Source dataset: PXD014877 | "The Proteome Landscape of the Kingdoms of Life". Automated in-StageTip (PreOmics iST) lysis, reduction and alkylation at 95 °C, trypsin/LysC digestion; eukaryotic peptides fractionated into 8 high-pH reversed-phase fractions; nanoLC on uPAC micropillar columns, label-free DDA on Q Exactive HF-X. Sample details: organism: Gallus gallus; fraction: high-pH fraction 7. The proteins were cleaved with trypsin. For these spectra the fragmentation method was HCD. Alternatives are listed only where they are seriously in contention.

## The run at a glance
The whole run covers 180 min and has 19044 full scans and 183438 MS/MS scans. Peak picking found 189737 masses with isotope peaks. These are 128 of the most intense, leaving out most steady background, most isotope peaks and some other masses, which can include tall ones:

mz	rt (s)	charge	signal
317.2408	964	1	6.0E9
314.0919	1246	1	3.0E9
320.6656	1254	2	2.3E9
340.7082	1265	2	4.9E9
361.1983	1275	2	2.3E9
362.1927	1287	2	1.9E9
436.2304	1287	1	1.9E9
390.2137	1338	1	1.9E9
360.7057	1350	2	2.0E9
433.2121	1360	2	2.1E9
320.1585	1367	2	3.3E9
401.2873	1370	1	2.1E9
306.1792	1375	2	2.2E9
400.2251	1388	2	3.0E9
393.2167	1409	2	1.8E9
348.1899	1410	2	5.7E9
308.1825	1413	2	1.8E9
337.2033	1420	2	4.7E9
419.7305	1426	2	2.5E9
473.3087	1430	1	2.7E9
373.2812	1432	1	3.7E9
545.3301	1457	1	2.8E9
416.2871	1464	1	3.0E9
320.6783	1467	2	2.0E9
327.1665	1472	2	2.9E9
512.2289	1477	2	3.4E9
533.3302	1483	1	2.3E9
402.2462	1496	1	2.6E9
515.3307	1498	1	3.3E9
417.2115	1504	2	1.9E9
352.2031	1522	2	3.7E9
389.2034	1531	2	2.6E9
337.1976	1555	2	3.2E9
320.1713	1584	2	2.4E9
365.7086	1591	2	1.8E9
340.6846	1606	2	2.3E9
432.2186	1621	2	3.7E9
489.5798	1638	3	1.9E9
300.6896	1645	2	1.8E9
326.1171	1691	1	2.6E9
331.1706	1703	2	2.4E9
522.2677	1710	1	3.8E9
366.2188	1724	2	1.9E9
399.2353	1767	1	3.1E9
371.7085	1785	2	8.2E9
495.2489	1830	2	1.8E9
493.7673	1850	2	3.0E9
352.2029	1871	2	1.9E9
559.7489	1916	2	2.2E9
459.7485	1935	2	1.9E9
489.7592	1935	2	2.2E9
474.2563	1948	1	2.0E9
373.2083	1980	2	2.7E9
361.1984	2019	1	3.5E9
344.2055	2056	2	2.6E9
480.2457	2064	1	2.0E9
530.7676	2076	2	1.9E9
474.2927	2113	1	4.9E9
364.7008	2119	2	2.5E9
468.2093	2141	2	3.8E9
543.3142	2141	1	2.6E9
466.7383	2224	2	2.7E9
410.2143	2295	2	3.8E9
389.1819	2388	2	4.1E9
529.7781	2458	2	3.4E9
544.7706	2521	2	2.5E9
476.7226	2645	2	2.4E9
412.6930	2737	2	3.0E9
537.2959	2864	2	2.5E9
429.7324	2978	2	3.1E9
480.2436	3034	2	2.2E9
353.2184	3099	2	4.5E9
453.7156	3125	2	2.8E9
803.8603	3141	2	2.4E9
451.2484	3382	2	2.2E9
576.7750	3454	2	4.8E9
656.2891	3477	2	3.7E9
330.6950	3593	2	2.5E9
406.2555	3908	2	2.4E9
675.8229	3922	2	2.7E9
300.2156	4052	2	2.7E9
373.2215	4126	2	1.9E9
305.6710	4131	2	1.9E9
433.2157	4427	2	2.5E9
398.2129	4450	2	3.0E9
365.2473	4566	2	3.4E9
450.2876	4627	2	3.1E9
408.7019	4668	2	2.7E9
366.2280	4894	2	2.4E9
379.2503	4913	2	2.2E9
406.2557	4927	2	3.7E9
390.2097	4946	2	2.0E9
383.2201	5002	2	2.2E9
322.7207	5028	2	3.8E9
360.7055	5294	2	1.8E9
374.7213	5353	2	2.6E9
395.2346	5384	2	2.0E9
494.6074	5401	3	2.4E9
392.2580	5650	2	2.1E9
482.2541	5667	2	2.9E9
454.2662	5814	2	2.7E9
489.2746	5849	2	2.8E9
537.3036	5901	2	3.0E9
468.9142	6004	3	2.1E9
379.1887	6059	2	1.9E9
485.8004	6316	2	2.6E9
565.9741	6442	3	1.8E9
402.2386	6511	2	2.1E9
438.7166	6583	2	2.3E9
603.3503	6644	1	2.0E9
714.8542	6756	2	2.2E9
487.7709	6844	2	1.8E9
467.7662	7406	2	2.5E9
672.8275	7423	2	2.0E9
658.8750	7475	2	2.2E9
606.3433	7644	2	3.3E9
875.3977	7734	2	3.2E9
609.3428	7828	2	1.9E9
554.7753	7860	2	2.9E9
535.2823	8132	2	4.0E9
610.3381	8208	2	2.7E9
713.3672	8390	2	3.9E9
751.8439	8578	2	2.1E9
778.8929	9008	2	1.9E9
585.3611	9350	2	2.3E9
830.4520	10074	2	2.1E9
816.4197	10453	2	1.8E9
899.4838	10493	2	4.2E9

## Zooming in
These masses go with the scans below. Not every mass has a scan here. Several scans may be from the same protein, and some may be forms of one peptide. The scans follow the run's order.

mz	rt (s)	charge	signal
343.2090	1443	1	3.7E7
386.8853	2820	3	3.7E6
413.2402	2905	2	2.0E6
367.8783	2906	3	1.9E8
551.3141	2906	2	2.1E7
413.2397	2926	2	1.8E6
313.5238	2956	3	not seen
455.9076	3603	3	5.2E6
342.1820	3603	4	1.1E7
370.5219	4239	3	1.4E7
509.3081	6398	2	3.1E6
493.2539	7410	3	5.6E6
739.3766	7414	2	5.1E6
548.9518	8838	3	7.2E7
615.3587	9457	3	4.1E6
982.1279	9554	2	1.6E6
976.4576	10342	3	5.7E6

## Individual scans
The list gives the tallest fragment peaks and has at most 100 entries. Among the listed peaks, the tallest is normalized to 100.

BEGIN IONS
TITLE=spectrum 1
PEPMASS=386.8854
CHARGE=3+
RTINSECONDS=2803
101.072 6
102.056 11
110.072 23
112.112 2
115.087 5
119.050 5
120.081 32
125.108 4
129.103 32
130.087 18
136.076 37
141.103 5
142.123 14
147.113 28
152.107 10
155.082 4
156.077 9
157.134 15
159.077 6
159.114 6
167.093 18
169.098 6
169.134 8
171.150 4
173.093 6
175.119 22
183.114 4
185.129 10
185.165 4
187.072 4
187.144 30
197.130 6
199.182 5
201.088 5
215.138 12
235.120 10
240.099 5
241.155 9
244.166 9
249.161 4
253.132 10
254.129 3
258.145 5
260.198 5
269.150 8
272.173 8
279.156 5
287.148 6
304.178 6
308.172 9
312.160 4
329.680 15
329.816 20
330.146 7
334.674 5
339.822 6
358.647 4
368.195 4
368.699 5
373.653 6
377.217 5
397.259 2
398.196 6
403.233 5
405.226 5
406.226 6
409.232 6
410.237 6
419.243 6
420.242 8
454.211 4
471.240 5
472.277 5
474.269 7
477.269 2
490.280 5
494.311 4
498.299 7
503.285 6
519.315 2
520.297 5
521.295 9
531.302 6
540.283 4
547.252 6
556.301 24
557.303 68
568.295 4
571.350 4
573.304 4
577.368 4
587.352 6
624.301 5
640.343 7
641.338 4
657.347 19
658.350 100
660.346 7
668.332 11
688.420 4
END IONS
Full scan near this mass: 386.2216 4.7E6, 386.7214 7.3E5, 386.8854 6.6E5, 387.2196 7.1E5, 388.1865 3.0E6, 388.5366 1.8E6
Top hit: YLH(cam)PPPHLK (0.35); alternatively anything else (0.65)
Protein: Muscleblind-like protein 1 (MBNL1, Q5ZKW9) (or a close relative), if the peptide is right
What each peak is: 136.08 is immonium Y; 129.10 is y1-H2O; 147.11 is y1; 110.07 is immonium H; 130.09 is y1-NH3; 498.30 is y8++; 471.24 is b3; 260.20 is y2; 249.16 is a2; 568.30 is b4; 494.31 is y4; 688.42 is y6; 397.26 is y3

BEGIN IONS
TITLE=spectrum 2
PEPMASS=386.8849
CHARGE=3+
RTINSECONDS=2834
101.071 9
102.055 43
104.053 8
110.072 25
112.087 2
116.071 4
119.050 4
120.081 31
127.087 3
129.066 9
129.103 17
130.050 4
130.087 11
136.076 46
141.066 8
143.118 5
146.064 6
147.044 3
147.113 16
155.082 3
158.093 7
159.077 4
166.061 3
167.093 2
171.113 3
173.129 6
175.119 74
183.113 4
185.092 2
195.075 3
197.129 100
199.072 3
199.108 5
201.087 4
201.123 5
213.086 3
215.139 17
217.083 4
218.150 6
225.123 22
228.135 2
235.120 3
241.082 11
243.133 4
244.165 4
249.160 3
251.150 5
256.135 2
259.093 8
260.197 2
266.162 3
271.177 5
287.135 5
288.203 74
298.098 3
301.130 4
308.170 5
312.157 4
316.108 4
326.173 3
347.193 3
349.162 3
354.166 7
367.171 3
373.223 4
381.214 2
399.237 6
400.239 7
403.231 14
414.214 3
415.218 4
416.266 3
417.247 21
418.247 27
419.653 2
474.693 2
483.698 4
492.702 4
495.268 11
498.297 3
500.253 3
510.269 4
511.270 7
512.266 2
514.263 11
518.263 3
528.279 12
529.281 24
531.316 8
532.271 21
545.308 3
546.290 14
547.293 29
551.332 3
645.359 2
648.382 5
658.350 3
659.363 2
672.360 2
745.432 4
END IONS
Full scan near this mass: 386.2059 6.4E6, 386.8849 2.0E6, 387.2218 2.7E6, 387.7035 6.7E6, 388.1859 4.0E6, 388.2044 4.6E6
Top hit: YLHPPPH(cam)LK (0.40); alternatively anything else (0.60)
Protein: Muscleblind-like protein 1 (MBNL1, Q5ZKW9) (or a close relative), if the peptide is right
What each peak is: 136.08 is immonium Y; 110.07 is immonium H; 129.10 is y1-H2O; 147.11 is y1; 130.09 is y1-NH3; 511.27 is b4; 648.38 is y5; 745.43 is y6; 373.22 is y6++; 414.21 is b3; 498.30 is y8++; 551.33 is y4; 249.16 is a2; 381.21 is precursor-NH3+++; 260.20 is y2; 256.14 is b4++

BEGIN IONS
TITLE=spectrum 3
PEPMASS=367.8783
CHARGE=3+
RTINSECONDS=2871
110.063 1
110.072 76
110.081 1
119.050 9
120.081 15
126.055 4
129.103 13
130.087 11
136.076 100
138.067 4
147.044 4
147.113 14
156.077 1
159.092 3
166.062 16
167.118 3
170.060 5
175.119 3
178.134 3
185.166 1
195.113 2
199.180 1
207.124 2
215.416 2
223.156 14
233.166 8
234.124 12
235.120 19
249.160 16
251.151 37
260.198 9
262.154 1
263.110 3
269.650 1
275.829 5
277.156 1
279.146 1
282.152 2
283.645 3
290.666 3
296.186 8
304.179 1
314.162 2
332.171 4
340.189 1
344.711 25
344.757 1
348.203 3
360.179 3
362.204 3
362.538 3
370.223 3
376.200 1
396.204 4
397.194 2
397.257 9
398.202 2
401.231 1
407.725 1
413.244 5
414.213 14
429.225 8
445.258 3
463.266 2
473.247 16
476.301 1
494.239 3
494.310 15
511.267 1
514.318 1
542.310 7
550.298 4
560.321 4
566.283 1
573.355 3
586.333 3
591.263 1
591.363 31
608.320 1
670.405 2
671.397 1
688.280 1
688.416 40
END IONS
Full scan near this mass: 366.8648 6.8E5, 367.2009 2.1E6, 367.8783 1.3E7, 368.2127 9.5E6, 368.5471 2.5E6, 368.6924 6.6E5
Top hit: YLHPPPHLK (0.99)
Protein: Muscleblind-like protein 1 (MBNL1, Q5ZKW9) (or a close relative)
What each peak is: 136.08 is immonium Y; 110.07 is immonium H; 688.42 is y6; 251.15 is internal-LH; 591.36 is y5; 344.71 is y6++; 235.12 is internal-HP; 249.16 is a2; 494.31 is y4; 223.16 is internal-LH-CO; 147.11 is y1; 414.21 is b3; 129.10 is y1-H2O; 130.09 is y1-NH3; 260.20 is y2; 397.26 is y3; 296.19 is y5++; 429.23 is internal-HPPP; 542.31 is internal-PPPHL; 275.83 is y7+++; 413.24 is y7++; 396.20 is b3-H2O; 332.17 is internal-HPP; 348.20 is internal-LHP; 445.26 is internal-LHPP; 362.54 is precursor-NH3+++ isotope; 362.20 is precursor-NH3+++; 167.12 is internal-PP-CO; 195.11 is internal-PP; 207.12 is internal-HP-CO; 476.30 is y4-H2O; 511.27 is b4; 277.16 is b2; 608.32 is b5

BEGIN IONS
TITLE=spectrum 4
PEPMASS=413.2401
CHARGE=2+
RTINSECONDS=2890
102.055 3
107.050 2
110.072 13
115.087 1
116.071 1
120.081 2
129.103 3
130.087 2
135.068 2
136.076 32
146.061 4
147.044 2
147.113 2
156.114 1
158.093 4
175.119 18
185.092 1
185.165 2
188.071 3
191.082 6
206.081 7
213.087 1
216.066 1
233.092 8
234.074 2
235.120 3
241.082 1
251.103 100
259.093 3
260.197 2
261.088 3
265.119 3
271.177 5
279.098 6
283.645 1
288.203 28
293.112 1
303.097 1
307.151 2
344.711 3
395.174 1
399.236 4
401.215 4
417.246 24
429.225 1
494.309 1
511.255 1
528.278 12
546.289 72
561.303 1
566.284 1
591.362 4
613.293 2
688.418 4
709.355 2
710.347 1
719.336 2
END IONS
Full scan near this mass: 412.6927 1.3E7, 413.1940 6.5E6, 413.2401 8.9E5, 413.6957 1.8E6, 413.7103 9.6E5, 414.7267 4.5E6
Against scan 3, this peptide measures about 276.15 Da lighter. The two peak together, so the shorter may have broken off the longer in the ion source. Recurring here: that scan's y1, y2, y4, y5, y6 and y6++. Shifted by that mass: that scan's b4 to 235.12 (b2 here).
Top hit: HPPPHLK (0.80); alternatively anything else (0.20)
Protein: Muscleblind-like protein 1 (MBNL1, Q5ZKW9) (or a close relative), if the peptide is right
What each peak is: 110.07 is immonium H; 591.36 is y5; 688.42 is y6; 129.10 is y1-H2O; 235.12 is b2; 344.71 is y6++; 147.11 is y1; 130.09 is y1-NH3; 260.20 is y2; 494.31 is y4; 283.65 is b5++; 566.28 is b5; 429.23 is b4

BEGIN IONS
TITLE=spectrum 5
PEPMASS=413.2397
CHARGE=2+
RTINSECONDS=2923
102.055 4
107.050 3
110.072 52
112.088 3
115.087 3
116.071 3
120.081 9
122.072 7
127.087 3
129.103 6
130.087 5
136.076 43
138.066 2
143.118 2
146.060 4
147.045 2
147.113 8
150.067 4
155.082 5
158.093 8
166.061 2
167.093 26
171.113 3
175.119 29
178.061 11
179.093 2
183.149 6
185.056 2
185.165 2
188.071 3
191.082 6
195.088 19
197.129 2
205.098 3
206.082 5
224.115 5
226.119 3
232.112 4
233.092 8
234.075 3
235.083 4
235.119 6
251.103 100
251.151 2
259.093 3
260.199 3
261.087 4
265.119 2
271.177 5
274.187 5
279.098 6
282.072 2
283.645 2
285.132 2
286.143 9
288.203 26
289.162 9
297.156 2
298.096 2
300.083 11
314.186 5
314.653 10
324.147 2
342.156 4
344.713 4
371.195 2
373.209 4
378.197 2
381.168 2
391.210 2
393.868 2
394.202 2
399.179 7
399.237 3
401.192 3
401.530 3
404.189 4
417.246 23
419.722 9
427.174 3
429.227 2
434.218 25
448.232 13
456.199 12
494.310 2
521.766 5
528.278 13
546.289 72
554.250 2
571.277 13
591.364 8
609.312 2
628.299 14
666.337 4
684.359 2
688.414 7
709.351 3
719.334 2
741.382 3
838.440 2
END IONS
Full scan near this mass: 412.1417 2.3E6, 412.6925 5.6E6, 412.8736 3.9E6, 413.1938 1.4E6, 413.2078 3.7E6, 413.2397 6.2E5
Compared with scan 3, this peptide measures about 276.15 Da lighter. Recurring here: that scan's y1, y2, y4, y5, y6 and y6++. Shifted by that mass: that scan's b4 to 235.12 (b2 here).
Top hit: HPPPHLK (0.75); alternatively anything else (0.25)
Protein: Muscleblind-like protein 1 (MBNL1, Q5ZKW9) (or a close relative), if the peptide is right
What each peak is: 110.07 is immonium H; 147.11 is y1; 591.36 is y5; 688.41 is y6; 235.12 is b2; 129.10 is y1-H2O; 130.09 is y1-NH3; 344.71 is y6++; 260.20 is y2; 494.31 is y4; 283.65 is b5++; 429.23 is b4

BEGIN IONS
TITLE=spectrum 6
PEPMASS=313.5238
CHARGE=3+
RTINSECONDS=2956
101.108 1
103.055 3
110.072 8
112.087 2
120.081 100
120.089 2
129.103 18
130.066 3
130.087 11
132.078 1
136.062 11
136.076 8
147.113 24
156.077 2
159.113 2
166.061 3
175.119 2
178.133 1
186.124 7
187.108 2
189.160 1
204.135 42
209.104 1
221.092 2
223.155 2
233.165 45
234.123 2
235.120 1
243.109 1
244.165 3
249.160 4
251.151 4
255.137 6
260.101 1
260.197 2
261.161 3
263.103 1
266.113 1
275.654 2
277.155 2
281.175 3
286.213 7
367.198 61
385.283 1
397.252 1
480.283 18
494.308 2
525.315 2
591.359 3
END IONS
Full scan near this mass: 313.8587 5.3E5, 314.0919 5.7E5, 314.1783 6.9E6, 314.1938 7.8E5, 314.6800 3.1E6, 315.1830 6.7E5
Against scan 3, this peptide measures about 163.06 Da lighter. Shared peaks include scan 3's y1, y2, y3, y4 and y5. Moved by the same mass: that scan's b3 to 251.15 (b2 here).
Top hit: LHPPPHLK (0.90)
Protein: Muscleblind-like protein 1 (MBNL1, Q5ZKW9) (or a close relative)
What each peak is: 147.11 is y1; 129.10 is y1-H2O; 130.09 is y1-NH3; 110.07 is immonium H; 251.15 is b2; 591.36 is y5; 223.16 is a2; 260.20 is y2; 494.31 is y4; 101.11 is immonium K; 397.25 is y3

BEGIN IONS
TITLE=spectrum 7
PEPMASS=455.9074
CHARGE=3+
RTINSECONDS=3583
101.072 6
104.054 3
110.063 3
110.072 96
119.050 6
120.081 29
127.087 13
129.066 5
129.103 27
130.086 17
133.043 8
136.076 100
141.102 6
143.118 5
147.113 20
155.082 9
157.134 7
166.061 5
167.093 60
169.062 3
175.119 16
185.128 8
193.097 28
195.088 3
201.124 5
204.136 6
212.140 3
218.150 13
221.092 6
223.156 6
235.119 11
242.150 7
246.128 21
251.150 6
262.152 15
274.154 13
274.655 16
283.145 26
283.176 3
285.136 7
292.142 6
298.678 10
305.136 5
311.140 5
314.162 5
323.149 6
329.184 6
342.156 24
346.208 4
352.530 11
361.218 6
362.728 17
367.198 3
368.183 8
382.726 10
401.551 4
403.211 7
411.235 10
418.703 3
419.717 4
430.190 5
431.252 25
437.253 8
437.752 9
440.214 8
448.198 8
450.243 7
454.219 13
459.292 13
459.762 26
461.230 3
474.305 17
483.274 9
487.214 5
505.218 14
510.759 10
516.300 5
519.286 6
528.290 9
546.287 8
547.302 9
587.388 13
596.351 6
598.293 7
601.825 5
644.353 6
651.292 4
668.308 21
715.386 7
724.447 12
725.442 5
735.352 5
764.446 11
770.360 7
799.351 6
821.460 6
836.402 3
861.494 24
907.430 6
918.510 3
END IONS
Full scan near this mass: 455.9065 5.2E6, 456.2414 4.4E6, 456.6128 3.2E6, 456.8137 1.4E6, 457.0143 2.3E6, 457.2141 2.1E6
Top hit: YFH(cam)PPAHLQAK (0.75); alternatively anything else (0.25)
Protein: Muscleblind-like protein 1 (MBNL1, Q5ZKW9) (or a close relative), if the peptide is right
What each peak is: 136.08 is immonium Y; 110.07 is immonium H; 120.08 is immonium F; 129.10 is y1-H2O; 283.15 is a2; 431.25 is y8++; 861.49 is y8; 342.16 is internal-FH(cam); 147.11 is y1; 130.09 is y1-NH3; 505.22 is b3; 459.29 is y4; 454.22 is b7++; 218.15 is y2; 352.53 is y9+++; 764.45 is y7; 382.73 is y7++; 510.76 is b8++; 298.68 is y5++; 528.29 is y9++; 547.30 is internal-PAHLQ; 770.36 is b6; 450.24 is internal-AHLQ; 403.21 is internal-PPAH; 242.15 is internal-LQ; 907.43 is b7; 101.07 is immonium Q; 329.18 is y3-NH3; 223.16 is internal-HL-CO; 596.35 is y5; 251.15 is internal-HL; 644.35 is internal-PPAHLQ; 292.14 is internal-H(cam)P; 314.16 is internal-FH(cam)-CO; 487.21 is b3-H2O; 601.83 is y10++; 201.12 is y2-NH3; 311.14 is b2; 346.21 is y3; 401.55 is y10+++

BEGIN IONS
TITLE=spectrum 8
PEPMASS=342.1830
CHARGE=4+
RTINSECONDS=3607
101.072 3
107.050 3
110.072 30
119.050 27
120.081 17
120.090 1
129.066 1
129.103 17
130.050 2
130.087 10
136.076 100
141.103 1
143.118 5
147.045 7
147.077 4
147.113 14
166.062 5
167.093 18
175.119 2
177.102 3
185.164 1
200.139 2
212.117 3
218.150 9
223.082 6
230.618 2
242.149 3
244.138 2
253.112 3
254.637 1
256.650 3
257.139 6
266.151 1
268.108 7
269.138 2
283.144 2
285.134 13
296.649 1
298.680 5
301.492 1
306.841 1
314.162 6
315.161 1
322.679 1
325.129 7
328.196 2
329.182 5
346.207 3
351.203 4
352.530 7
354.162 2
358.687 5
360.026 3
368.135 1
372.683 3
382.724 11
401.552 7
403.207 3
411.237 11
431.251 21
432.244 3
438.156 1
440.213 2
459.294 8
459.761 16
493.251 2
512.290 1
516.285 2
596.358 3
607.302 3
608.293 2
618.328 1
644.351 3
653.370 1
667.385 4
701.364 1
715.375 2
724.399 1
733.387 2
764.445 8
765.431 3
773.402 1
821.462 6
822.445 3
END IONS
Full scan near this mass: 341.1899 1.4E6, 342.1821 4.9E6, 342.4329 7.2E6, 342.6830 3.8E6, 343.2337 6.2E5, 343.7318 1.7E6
Top hit: YFH(cam)PPAHLQAK (0.40); alternatively (cam)-YFHPPAHLQAK (0.30); alternatively anything else (0.30)
The peaks do not settle the modification site.
Protein: Muscleblind-like protein 1 (MBNL1, Q5ZKW9) (or a close relative), if the peptide is right
What each peak is under the best match: 136.08 is immonium Y; 110.07 is immonium H; 431.25 is y8++; 120.08 is immonium F; 129.10 is y1-H2O; 147.11 is y1; 382.72 is y7++; 130.09 is y1-NH3; 218.15 is y2; 459.29 is y4; 764.45 is y7; 401.55 is y10+++; 352.53 is y9+++; 298.68 is y5++; 329.18 is y3-NH3; 667.39 is y6; 596.36 is y5; 644.35 is internal-PPAHLQ; 346.21 is y3; 253.11 is b3++; 403.21 is internal-PPAH; 101.07 is immonium Q; 242.15 is internal-LQ; 328.20 is y3-H2O; 283.14 is a2; 200.14 is y2-H2O; 266.15 is internal-PPA

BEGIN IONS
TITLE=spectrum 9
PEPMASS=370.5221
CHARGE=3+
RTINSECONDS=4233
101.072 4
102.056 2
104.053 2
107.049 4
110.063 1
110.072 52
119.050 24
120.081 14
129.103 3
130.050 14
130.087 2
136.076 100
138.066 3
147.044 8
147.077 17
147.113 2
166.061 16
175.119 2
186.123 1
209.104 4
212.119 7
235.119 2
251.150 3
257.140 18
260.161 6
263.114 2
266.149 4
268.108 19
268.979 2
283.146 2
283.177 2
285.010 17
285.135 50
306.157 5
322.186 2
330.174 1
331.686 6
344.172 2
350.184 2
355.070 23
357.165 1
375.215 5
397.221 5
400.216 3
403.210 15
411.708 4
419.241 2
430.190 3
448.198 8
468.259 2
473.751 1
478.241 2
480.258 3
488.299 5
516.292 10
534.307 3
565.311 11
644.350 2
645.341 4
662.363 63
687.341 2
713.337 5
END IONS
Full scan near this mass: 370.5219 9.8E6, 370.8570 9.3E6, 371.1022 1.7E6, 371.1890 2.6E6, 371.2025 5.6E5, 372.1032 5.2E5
Top hit: YFHPPAHLQ (0.99)
Protein: Muscleblind-like protein 1 (MBNL1, Q5ZKW9) (or a close relative)
What each peak is: 136.08 is immonium Y; 662.36 is y6; 110.07 is immonium H; 285.14 is internal-FH; 257.14 is internal-FH-CO; 147.08 is y1; 403.21 is internal-HPPA; 130.05 is y1-NH3; 120.08 is immonium F; 565.31 is y5; 516.29 is internal-PPAHL; 448.20 is b3; 331.69 is y6++; 260.16 is y2; 397.22 is y3; 713.34 is b6; 306.16 is internal-PAH; 645.34 is y6-NH3; 209.10 is internal-AH; 266.15 is internal-PPA; 101.07 is immonium Q; 430.19 is b3-H2O; 251.15 is internal-HL; 400.22 is y7++; 322.19 is internal-AHL; 419.24 is internal-PAHL; 468.26 is y4; 283.15 is a2; 235.12 is internal-HP; 473.75 is y8++

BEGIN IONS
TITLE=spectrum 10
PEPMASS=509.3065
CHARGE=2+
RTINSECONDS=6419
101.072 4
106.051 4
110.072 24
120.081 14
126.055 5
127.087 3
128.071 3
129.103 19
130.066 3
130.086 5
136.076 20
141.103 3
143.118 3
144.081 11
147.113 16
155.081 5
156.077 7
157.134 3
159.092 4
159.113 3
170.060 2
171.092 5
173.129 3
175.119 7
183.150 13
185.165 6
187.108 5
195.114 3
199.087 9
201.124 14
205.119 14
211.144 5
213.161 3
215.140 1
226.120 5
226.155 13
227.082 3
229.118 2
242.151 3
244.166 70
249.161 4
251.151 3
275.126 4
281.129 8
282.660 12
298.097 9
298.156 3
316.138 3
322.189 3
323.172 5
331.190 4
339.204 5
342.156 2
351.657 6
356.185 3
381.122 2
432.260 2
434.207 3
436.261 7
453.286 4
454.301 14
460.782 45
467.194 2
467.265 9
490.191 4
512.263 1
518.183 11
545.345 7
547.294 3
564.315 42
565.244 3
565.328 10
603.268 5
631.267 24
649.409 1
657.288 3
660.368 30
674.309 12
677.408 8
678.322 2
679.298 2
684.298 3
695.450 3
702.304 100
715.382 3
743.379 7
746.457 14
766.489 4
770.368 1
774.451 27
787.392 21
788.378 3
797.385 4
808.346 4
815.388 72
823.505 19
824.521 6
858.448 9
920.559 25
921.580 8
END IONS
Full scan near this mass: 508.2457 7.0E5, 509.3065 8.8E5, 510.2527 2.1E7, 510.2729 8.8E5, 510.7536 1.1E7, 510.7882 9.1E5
Top hit: PPGALQPLPK (0.99)
Protein: a variant or close relative of Muscleblind-like protein 1 (MBNL1, Q5ZKW9)
What each peak is: 244.17 is y2; 460.78 is y9++; 564.32 is b6; 774.45 is b8; 920.56 is y9; 823.51 is y8; 129.10 is y1-H2O; 147.11 is y1; 746.46 is a8; 454.30 is y4; 226.16 is y2-H2O; 467.27 is internal-PGALQ; 436.26 is b5; 226.12 is internal-PGA; 339.20 is internal-LQP; 130.09 is y1-NH3; 323.17 is b4; 766.49 is y7; 101.07 is immonium Q; 547.29 is b6-NH3; 695.45 is y6; 242.15 is internal-GAL; 195.11 is b2

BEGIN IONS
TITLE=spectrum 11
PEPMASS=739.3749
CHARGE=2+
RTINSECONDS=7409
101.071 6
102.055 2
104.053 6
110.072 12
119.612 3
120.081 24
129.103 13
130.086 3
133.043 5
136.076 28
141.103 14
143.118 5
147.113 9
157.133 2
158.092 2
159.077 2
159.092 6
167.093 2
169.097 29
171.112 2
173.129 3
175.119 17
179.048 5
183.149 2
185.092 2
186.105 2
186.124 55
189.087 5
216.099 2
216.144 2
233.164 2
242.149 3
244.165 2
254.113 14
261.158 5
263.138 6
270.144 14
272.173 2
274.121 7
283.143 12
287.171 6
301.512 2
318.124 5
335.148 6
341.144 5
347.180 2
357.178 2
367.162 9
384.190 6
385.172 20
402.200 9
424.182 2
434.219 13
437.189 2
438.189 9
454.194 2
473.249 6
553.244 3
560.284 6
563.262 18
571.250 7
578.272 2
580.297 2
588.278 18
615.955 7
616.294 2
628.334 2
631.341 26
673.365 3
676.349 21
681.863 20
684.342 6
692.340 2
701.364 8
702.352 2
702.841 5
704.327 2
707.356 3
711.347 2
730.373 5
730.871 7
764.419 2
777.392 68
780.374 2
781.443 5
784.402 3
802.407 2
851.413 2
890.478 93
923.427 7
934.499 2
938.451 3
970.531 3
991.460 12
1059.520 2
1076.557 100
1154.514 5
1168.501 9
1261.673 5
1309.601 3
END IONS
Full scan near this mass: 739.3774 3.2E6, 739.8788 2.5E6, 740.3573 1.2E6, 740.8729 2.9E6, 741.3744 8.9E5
Top hit: DTK(cam)WLTLEVC(cam)R (0.90)
Protein: Muscleblind-like protein 1 (MBNL1, Q5ZKW9) (or a close relative)
What each peak is: 1076.56 is y8; 890.48 is y7; 777.39 is y6; 631.34 is y9++; 676.35 is y5; 385.17 is b3-NH3; 681.86 is y10++; 563.26 is y4; 588.28 is b4; 175.12 is y1; 434.22 is y3; 402.20 is b3; 701.36 is b5; 730.87 is precursor-NH3++; 571.25 is b4-NH3; 384.19 is b3-H2O; 473.25 is internal-TK(cam)W; 560.28 is a4; 335.15 is y2; 287.17 is internal-TK(cam); 159.09 is immonium W; 684.34 is b5-NH3; 133.04 is immonium C(cam); 1261.67 is y9; 189.09 is a2; 730.37 is precursor-H2O++; 318.12 is y2-NH3; 784.40 is b6-H2O; 673.37 is a5; 102.06 is immonium E; 802.41 is b6; 158.09 is y1-NH3

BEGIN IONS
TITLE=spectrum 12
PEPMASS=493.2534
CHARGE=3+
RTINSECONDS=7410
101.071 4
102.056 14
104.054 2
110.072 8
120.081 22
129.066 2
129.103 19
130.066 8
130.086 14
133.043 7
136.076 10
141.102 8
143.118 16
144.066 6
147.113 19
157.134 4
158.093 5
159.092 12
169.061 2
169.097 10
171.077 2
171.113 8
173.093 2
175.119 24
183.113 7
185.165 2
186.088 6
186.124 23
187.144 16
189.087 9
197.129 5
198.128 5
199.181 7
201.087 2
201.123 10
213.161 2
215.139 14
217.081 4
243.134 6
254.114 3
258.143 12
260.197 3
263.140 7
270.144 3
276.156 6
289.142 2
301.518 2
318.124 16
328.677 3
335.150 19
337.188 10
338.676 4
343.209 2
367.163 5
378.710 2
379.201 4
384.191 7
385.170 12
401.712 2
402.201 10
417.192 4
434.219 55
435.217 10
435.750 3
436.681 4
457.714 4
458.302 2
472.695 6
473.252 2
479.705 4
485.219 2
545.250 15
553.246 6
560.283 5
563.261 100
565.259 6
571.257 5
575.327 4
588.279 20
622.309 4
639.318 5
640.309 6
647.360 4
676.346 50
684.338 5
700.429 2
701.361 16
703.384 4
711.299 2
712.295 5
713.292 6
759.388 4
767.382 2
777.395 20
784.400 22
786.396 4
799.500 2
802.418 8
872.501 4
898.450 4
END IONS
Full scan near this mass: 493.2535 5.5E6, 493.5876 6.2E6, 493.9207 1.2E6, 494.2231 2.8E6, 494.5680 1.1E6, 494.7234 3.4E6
Same neutral mass as scan 11, in a different charge state and at about the same time. The peaks in common include scan 11's b5, b6, y1, y2, y3, y4, y5 and y6.
Top hit: DTK(cam)WLTLEVC(cam)R (0.70); alternatively (cam)-DTKWLTLEVC(cam)R (0.05); alternatively anything else (0.25)
The peaks do not settle the modification site.
Protein: Muscleblind-like protein 1 (MBNL1, Q5ZKW9) (or a close relative), if the peptide is right
What each peak is under the best match: 563.26 is y4; 434.22 is y3; 676.35 is y5; 175.12 is y1; 784.40 is b6-H2O; 777.40 is y6; 588.28 is b4; 335.15 is y2; 187.14 is internal-LT-CO; 701.36 is b5; 318.12 is y2-NH3; 545.25 is y4-H2O; 102.06 is immonium E; 215.14 is internal-LT; 159.09 is immonium W; 385.17 is b3-NH3; 402.20 is b3; 189.09 is a2; 802.42 is b6; 133.04 is immonium C(cam); 384.19 is b3-H2O; 243.13 is internal-LE; 158.09 is y1-NH3; 571.26 is b4-NH3; 560.28 is a4; 684.34 is b5-NH3; 197.13 is internal-LT-H2O; 217.08 is b2; 759.39 is y6-H2O; 338.68 is y5++; 417.19 is y3-NH3; 401.71 is b6++; 473.25 is internal-TK(cam)W

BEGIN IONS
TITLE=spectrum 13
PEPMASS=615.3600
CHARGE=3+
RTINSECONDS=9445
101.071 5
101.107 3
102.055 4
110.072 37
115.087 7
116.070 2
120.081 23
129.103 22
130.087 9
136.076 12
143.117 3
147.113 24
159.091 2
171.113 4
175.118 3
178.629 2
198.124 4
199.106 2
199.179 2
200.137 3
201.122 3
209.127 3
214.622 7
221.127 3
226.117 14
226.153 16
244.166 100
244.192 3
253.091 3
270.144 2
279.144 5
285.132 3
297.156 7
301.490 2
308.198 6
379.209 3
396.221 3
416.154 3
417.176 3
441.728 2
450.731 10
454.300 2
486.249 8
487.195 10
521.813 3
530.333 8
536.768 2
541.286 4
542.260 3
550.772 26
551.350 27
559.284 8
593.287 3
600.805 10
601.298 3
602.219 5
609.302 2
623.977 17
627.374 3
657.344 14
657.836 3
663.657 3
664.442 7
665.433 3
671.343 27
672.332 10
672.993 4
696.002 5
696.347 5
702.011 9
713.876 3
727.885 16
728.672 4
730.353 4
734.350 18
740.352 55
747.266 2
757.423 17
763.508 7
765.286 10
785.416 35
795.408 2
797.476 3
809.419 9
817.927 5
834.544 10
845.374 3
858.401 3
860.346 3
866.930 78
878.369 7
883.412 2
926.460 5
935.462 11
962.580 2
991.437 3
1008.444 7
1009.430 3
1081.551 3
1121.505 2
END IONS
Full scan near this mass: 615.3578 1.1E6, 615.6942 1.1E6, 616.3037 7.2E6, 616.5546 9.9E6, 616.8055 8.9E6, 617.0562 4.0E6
Top hit: TDRLEGIPQAVLPPLPK (0.99)
Protein: a variant or close relative of Muscleblind-like protein 1 (MBNL1, Q5ZKW9)
What each peak is: 244.17 is y2; 785.42 is b7; 551.35 is y5; 147.11 is y1; 129.10 is y1-H2O; 757.42 is a7; 226.15 is y2-H2O; 672.33 is b6; 834.54 is y8; 130.09 is y1-NH3; 530.33 is y10++; 664.44 is y6; 763.51 is y7; 297.16 is internal-PQA; 308.20 is internal-LPP; 101.07 is immonium Q; 541.29 is b10++; 102.06 is immonium E; 521.81 is y10-NH3++; 101.11 is immonium K; 454.30 is y4

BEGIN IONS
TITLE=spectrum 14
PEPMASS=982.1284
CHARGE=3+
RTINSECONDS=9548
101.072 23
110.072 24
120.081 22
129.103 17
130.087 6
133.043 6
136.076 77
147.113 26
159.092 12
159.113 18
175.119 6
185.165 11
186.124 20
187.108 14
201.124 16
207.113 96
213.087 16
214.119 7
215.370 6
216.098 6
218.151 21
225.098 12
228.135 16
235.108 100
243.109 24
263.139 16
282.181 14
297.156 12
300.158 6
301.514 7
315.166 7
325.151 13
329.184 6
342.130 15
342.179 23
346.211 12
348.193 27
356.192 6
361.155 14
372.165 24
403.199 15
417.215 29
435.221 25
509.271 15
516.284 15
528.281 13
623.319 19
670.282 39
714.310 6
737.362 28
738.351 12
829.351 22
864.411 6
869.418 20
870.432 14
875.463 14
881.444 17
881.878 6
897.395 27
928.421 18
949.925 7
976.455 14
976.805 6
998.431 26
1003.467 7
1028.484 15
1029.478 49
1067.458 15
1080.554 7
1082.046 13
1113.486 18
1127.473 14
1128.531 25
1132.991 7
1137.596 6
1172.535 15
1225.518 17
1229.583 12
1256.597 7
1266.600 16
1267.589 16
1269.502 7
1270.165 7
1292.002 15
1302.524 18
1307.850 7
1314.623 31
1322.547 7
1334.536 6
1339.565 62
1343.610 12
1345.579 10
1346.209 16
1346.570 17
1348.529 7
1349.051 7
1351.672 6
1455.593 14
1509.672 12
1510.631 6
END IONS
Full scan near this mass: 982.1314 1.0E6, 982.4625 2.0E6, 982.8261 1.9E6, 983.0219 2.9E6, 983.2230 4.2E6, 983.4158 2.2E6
Top hit: YAHPIDIAM(ox)IDTNENTVTVC(cam)MDYIK isolated at M+1 (0.98)
Protein: a variant or close relative of Muscleblind-like protein 1 (MBNL1, Q5ZKW9)
What each peak is: 235.11 is b2; 207.11 is a2; 136.08 is immonium Y; 1029.48 is y8; 147.11 is y1; 1128.53 is y9; 110.07 is immonium H; 372.17 is b3; 829.35 is y6; 928.42 is y7; 881.44 is b8; 129.10 is y1-H2O; 1172.54 is y20-H2O++; 1067.46 is y18++; 1028.48 is b9; 297.16 is internal-NTV-H2O; 1343.61 is y11; 1229.58 is y10; 949.93 is y16-NH3++; 1256.60 is b11; 315.17 is internal-NTV; 130.09 is y1-NH3; 133.04 is immonium C(cam)

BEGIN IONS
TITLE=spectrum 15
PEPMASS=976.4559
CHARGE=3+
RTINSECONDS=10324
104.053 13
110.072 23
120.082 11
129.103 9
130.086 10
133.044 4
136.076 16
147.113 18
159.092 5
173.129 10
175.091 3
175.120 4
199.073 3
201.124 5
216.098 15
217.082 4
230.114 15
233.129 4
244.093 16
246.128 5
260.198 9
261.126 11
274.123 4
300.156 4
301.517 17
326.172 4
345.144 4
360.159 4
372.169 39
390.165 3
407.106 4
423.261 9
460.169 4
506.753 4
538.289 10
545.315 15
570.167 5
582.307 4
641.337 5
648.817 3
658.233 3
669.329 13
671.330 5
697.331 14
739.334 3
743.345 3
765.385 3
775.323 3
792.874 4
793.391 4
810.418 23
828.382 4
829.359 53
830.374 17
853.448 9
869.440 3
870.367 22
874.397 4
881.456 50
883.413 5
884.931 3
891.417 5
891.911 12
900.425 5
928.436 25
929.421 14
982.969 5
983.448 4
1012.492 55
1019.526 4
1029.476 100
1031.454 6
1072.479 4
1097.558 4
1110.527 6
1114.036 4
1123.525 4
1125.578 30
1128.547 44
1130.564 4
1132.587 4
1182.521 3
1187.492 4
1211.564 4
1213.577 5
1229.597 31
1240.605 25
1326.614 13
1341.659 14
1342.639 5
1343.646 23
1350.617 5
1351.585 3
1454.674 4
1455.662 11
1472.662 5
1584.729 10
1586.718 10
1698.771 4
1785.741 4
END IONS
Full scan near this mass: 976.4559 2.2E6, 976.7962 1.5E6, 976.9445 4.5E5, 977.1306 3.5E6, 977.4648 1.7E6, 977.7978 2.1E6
Top hit: YAHPIDIAMIDTNENTVTVC(cam)MDYIK (0.99)
Protein: a variant or close relative of Muscleblind-like protein 1 (MBNL1, Q5ZKW9)
What each peak is: 1029.48 is y8; 1012.49 is b9; 829.36 is y6; 881.46 is b8; 1128.55 is y9; 372.17 is b3; 1229.60 is y10; 1125.58 is b10; 928.44 is y7; 1240.61 is b11; 1343.65 is y11; 810.42 is b7; 110.07 is immonium H; 147.11 is y1; 136.08 is immonium Y; 244.09 is internal-NE; 216.10 is internal-TN; 697.33 is b6; 1341.66 is b12; 669.33 is y5; 1326.61 is y11-NH3; 104.05 is immonium M; 891.91 is b16-NH3++; 1455.66 is y12-NH3; 538.29 is y4; 1586.72 is y13; 173.13 is internal-TV-CO; 130.09 is y1-NH3; 1584.73 is b14; 129.10 is y1-H2O; 260.20 is y2; 423.26 is y3; 1110.53 is y9-H2O; 1472.66 is y12; 900.43 is b16++; 570.17 is internal-C(cam)MDY; 641.34 is internal-PIDIAM; 671.33 is b12++; 201.12 is internal-TV; 891.42 is b16-H2O++; 407.11 is internal-C(cam)MD; 792.87 is b14++; 133.04 is immonium C(cam); 326.17 is internal-PID; 1698.77 is b15; 582.31 is b5; 360.16 is internal-MID; 300.16 is internal-DIA; 217.08 is internal-DT; 345.14 is internal-TNE; 506.75 is b9++; 460.17 is internal-DTNE; 1454.67 is y12-H2O; 199.07 is internal-DT-H2O

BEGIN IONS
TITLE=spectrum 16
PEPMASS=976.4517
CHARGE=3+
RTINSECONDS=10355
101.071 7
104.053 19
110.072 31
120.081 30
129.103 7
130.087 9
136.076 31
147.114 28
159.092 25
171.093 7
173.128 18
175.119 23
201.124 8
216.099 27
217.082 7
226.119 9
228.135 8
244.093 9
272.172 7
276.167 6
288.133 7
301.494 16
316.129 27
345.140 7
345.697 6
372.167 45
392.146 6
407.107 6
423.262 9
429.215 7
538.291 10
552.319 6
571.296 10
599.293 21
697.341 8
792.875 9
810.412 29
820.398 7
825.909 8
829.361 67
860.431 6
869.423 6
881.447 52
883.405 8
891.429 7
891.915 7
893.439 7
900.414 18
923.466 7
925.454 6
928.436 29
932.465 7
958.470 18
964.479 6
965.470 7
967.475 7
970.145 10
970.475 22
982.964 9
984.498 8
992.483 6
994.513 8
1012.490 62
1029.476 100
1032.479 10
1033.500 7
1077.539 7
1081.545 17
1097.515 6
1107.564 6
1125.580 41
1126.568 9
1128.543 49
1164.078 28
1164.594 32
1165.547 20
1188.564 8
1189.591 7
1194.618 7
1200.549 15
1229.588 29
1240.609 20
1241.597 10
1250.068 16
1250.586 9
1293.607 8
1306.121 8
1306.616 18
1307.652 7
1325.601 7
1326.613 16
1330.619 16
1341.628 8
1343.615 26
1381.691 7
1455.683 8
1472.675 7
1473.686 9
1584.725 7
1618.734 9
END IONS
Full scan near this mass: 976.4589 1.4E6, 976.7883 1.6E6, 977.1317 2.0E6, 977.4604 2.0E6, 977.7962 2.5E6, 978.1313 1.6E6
Same precursor as scan 15. The peaks in common include that scan's y3, y4, y6, y7, y8, y9, y10 and y12.
Top hit: YAHPIDIAMIDTNENTVTVC(cam)MDYIK (0.90)
Protein: a variant or close relative of Muscleblind-like protein 1 (MBNL1, Q5ZKW9)
What each peak is: 1029.48 is y8; 829.36 is y6; 1012.49 is b9; 881.45 is b8; 1128.54 is y9; 372.17 is b3; 1125.58 is b10; 136.08 is immonium Y; 110.07 is immonium H; 928.44 is y7; 810.41 is b7; 1229.59 is y10; 147.11 is y1; 216.10 is internal-TN; 1343.62 is y11; 970.48 is precursor-H2O+++; 1240.61 is b11; 104.05 is immonium M; 900.41 is b16++; 173.13 is internal-TV-CO; 1326.61 is y11-NH3; 538.29 is y4; 1473.69 is y12 isotope; 244.09 is internal-NE; 792.88 is b14++; 130.09 is y1-NH3; 423.26 is y3; 201.12 is internal-TV; 697.34 is b6; 1341.63 is b12; 984.50 is a9; 1455.68 is b13; 891.92 is b16-NH3++; 1472.68 is y12; 1325.60 is y11-H2O; 129.10 is y1-H2O; 1584.73 is b14; 891.43 is b16-H2O++; 217.08 is internal-DT; 345.14 is internal-TNE; 1107.56 is b10-H2O; 407.11 is internal-C(cam)MD

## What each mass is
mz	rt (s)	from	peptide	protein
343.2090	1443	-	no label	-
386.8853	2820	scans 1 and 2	YLHPPPH(cam)LK (only a guess)	MBNL1 (or a close relative), if the peptide is right
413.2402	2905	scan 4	HPPPHLK (uncertain)	MBNL1 (or a close relative), if the peptide is right
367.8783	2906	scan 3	YLHPPPHLK	MBNL1 (or a close relative)
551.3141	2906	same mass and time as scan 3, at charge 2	YLHPPPHLK	MBNL1 (or a close relative)
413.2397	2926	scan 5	HPPPHLK (uncertain)	MBNL1 (or a close relative), if the peptide is right
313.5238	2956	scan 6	LHPPPHLK	MBNL1 (or a close relative)
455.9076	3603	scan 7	YFH(cam)PPAHLQAK (uncertain)	MBNL1 (or a close relative), if the peptide is right
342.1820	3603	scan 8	YFH(cam)PPAHLQAK (only a guess)	MBNL1 (or a close relative), if the peptide is right
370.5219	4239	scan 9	YFHPPAHLQ	MBNL1 (or a close relative)
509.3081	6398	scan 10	PPGALQPLPK	a variant or close relative of MBNL1
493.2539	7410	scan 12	DTK(cam)WLTLEVC(cam)R (uncertain)	MBNL1 (or a close relative), if the peptide is right
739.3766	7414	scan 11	DTK(cam)WLTLEVC(cam)R	MBNL1 (or a close relative)
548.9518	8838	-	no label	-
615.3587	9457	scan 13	TDRLEGIPQAVLPPLPK	a variant or close relative of MBNL1
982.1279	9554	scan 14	YAHPIDIAM(ox)IDTNENTVTVC(cam)MDYIK isolated at M+1	a variant or close relative of MBNL1
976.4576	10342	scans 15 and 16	YAHPIDIAMIDTNENTVTVC(cam)MDYIK	a variant or close relative of MBNL1

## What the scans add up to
- Scans 3, 6, 9, 10, 11, 13, 14, 15 and 16: 7 peptides of Muscleblind-like protein 1 (MBNL1, Q5ZKW9) or of its close relatives. Scans 1, 2, 4, 5, 7, 8 and 12 may belong here too.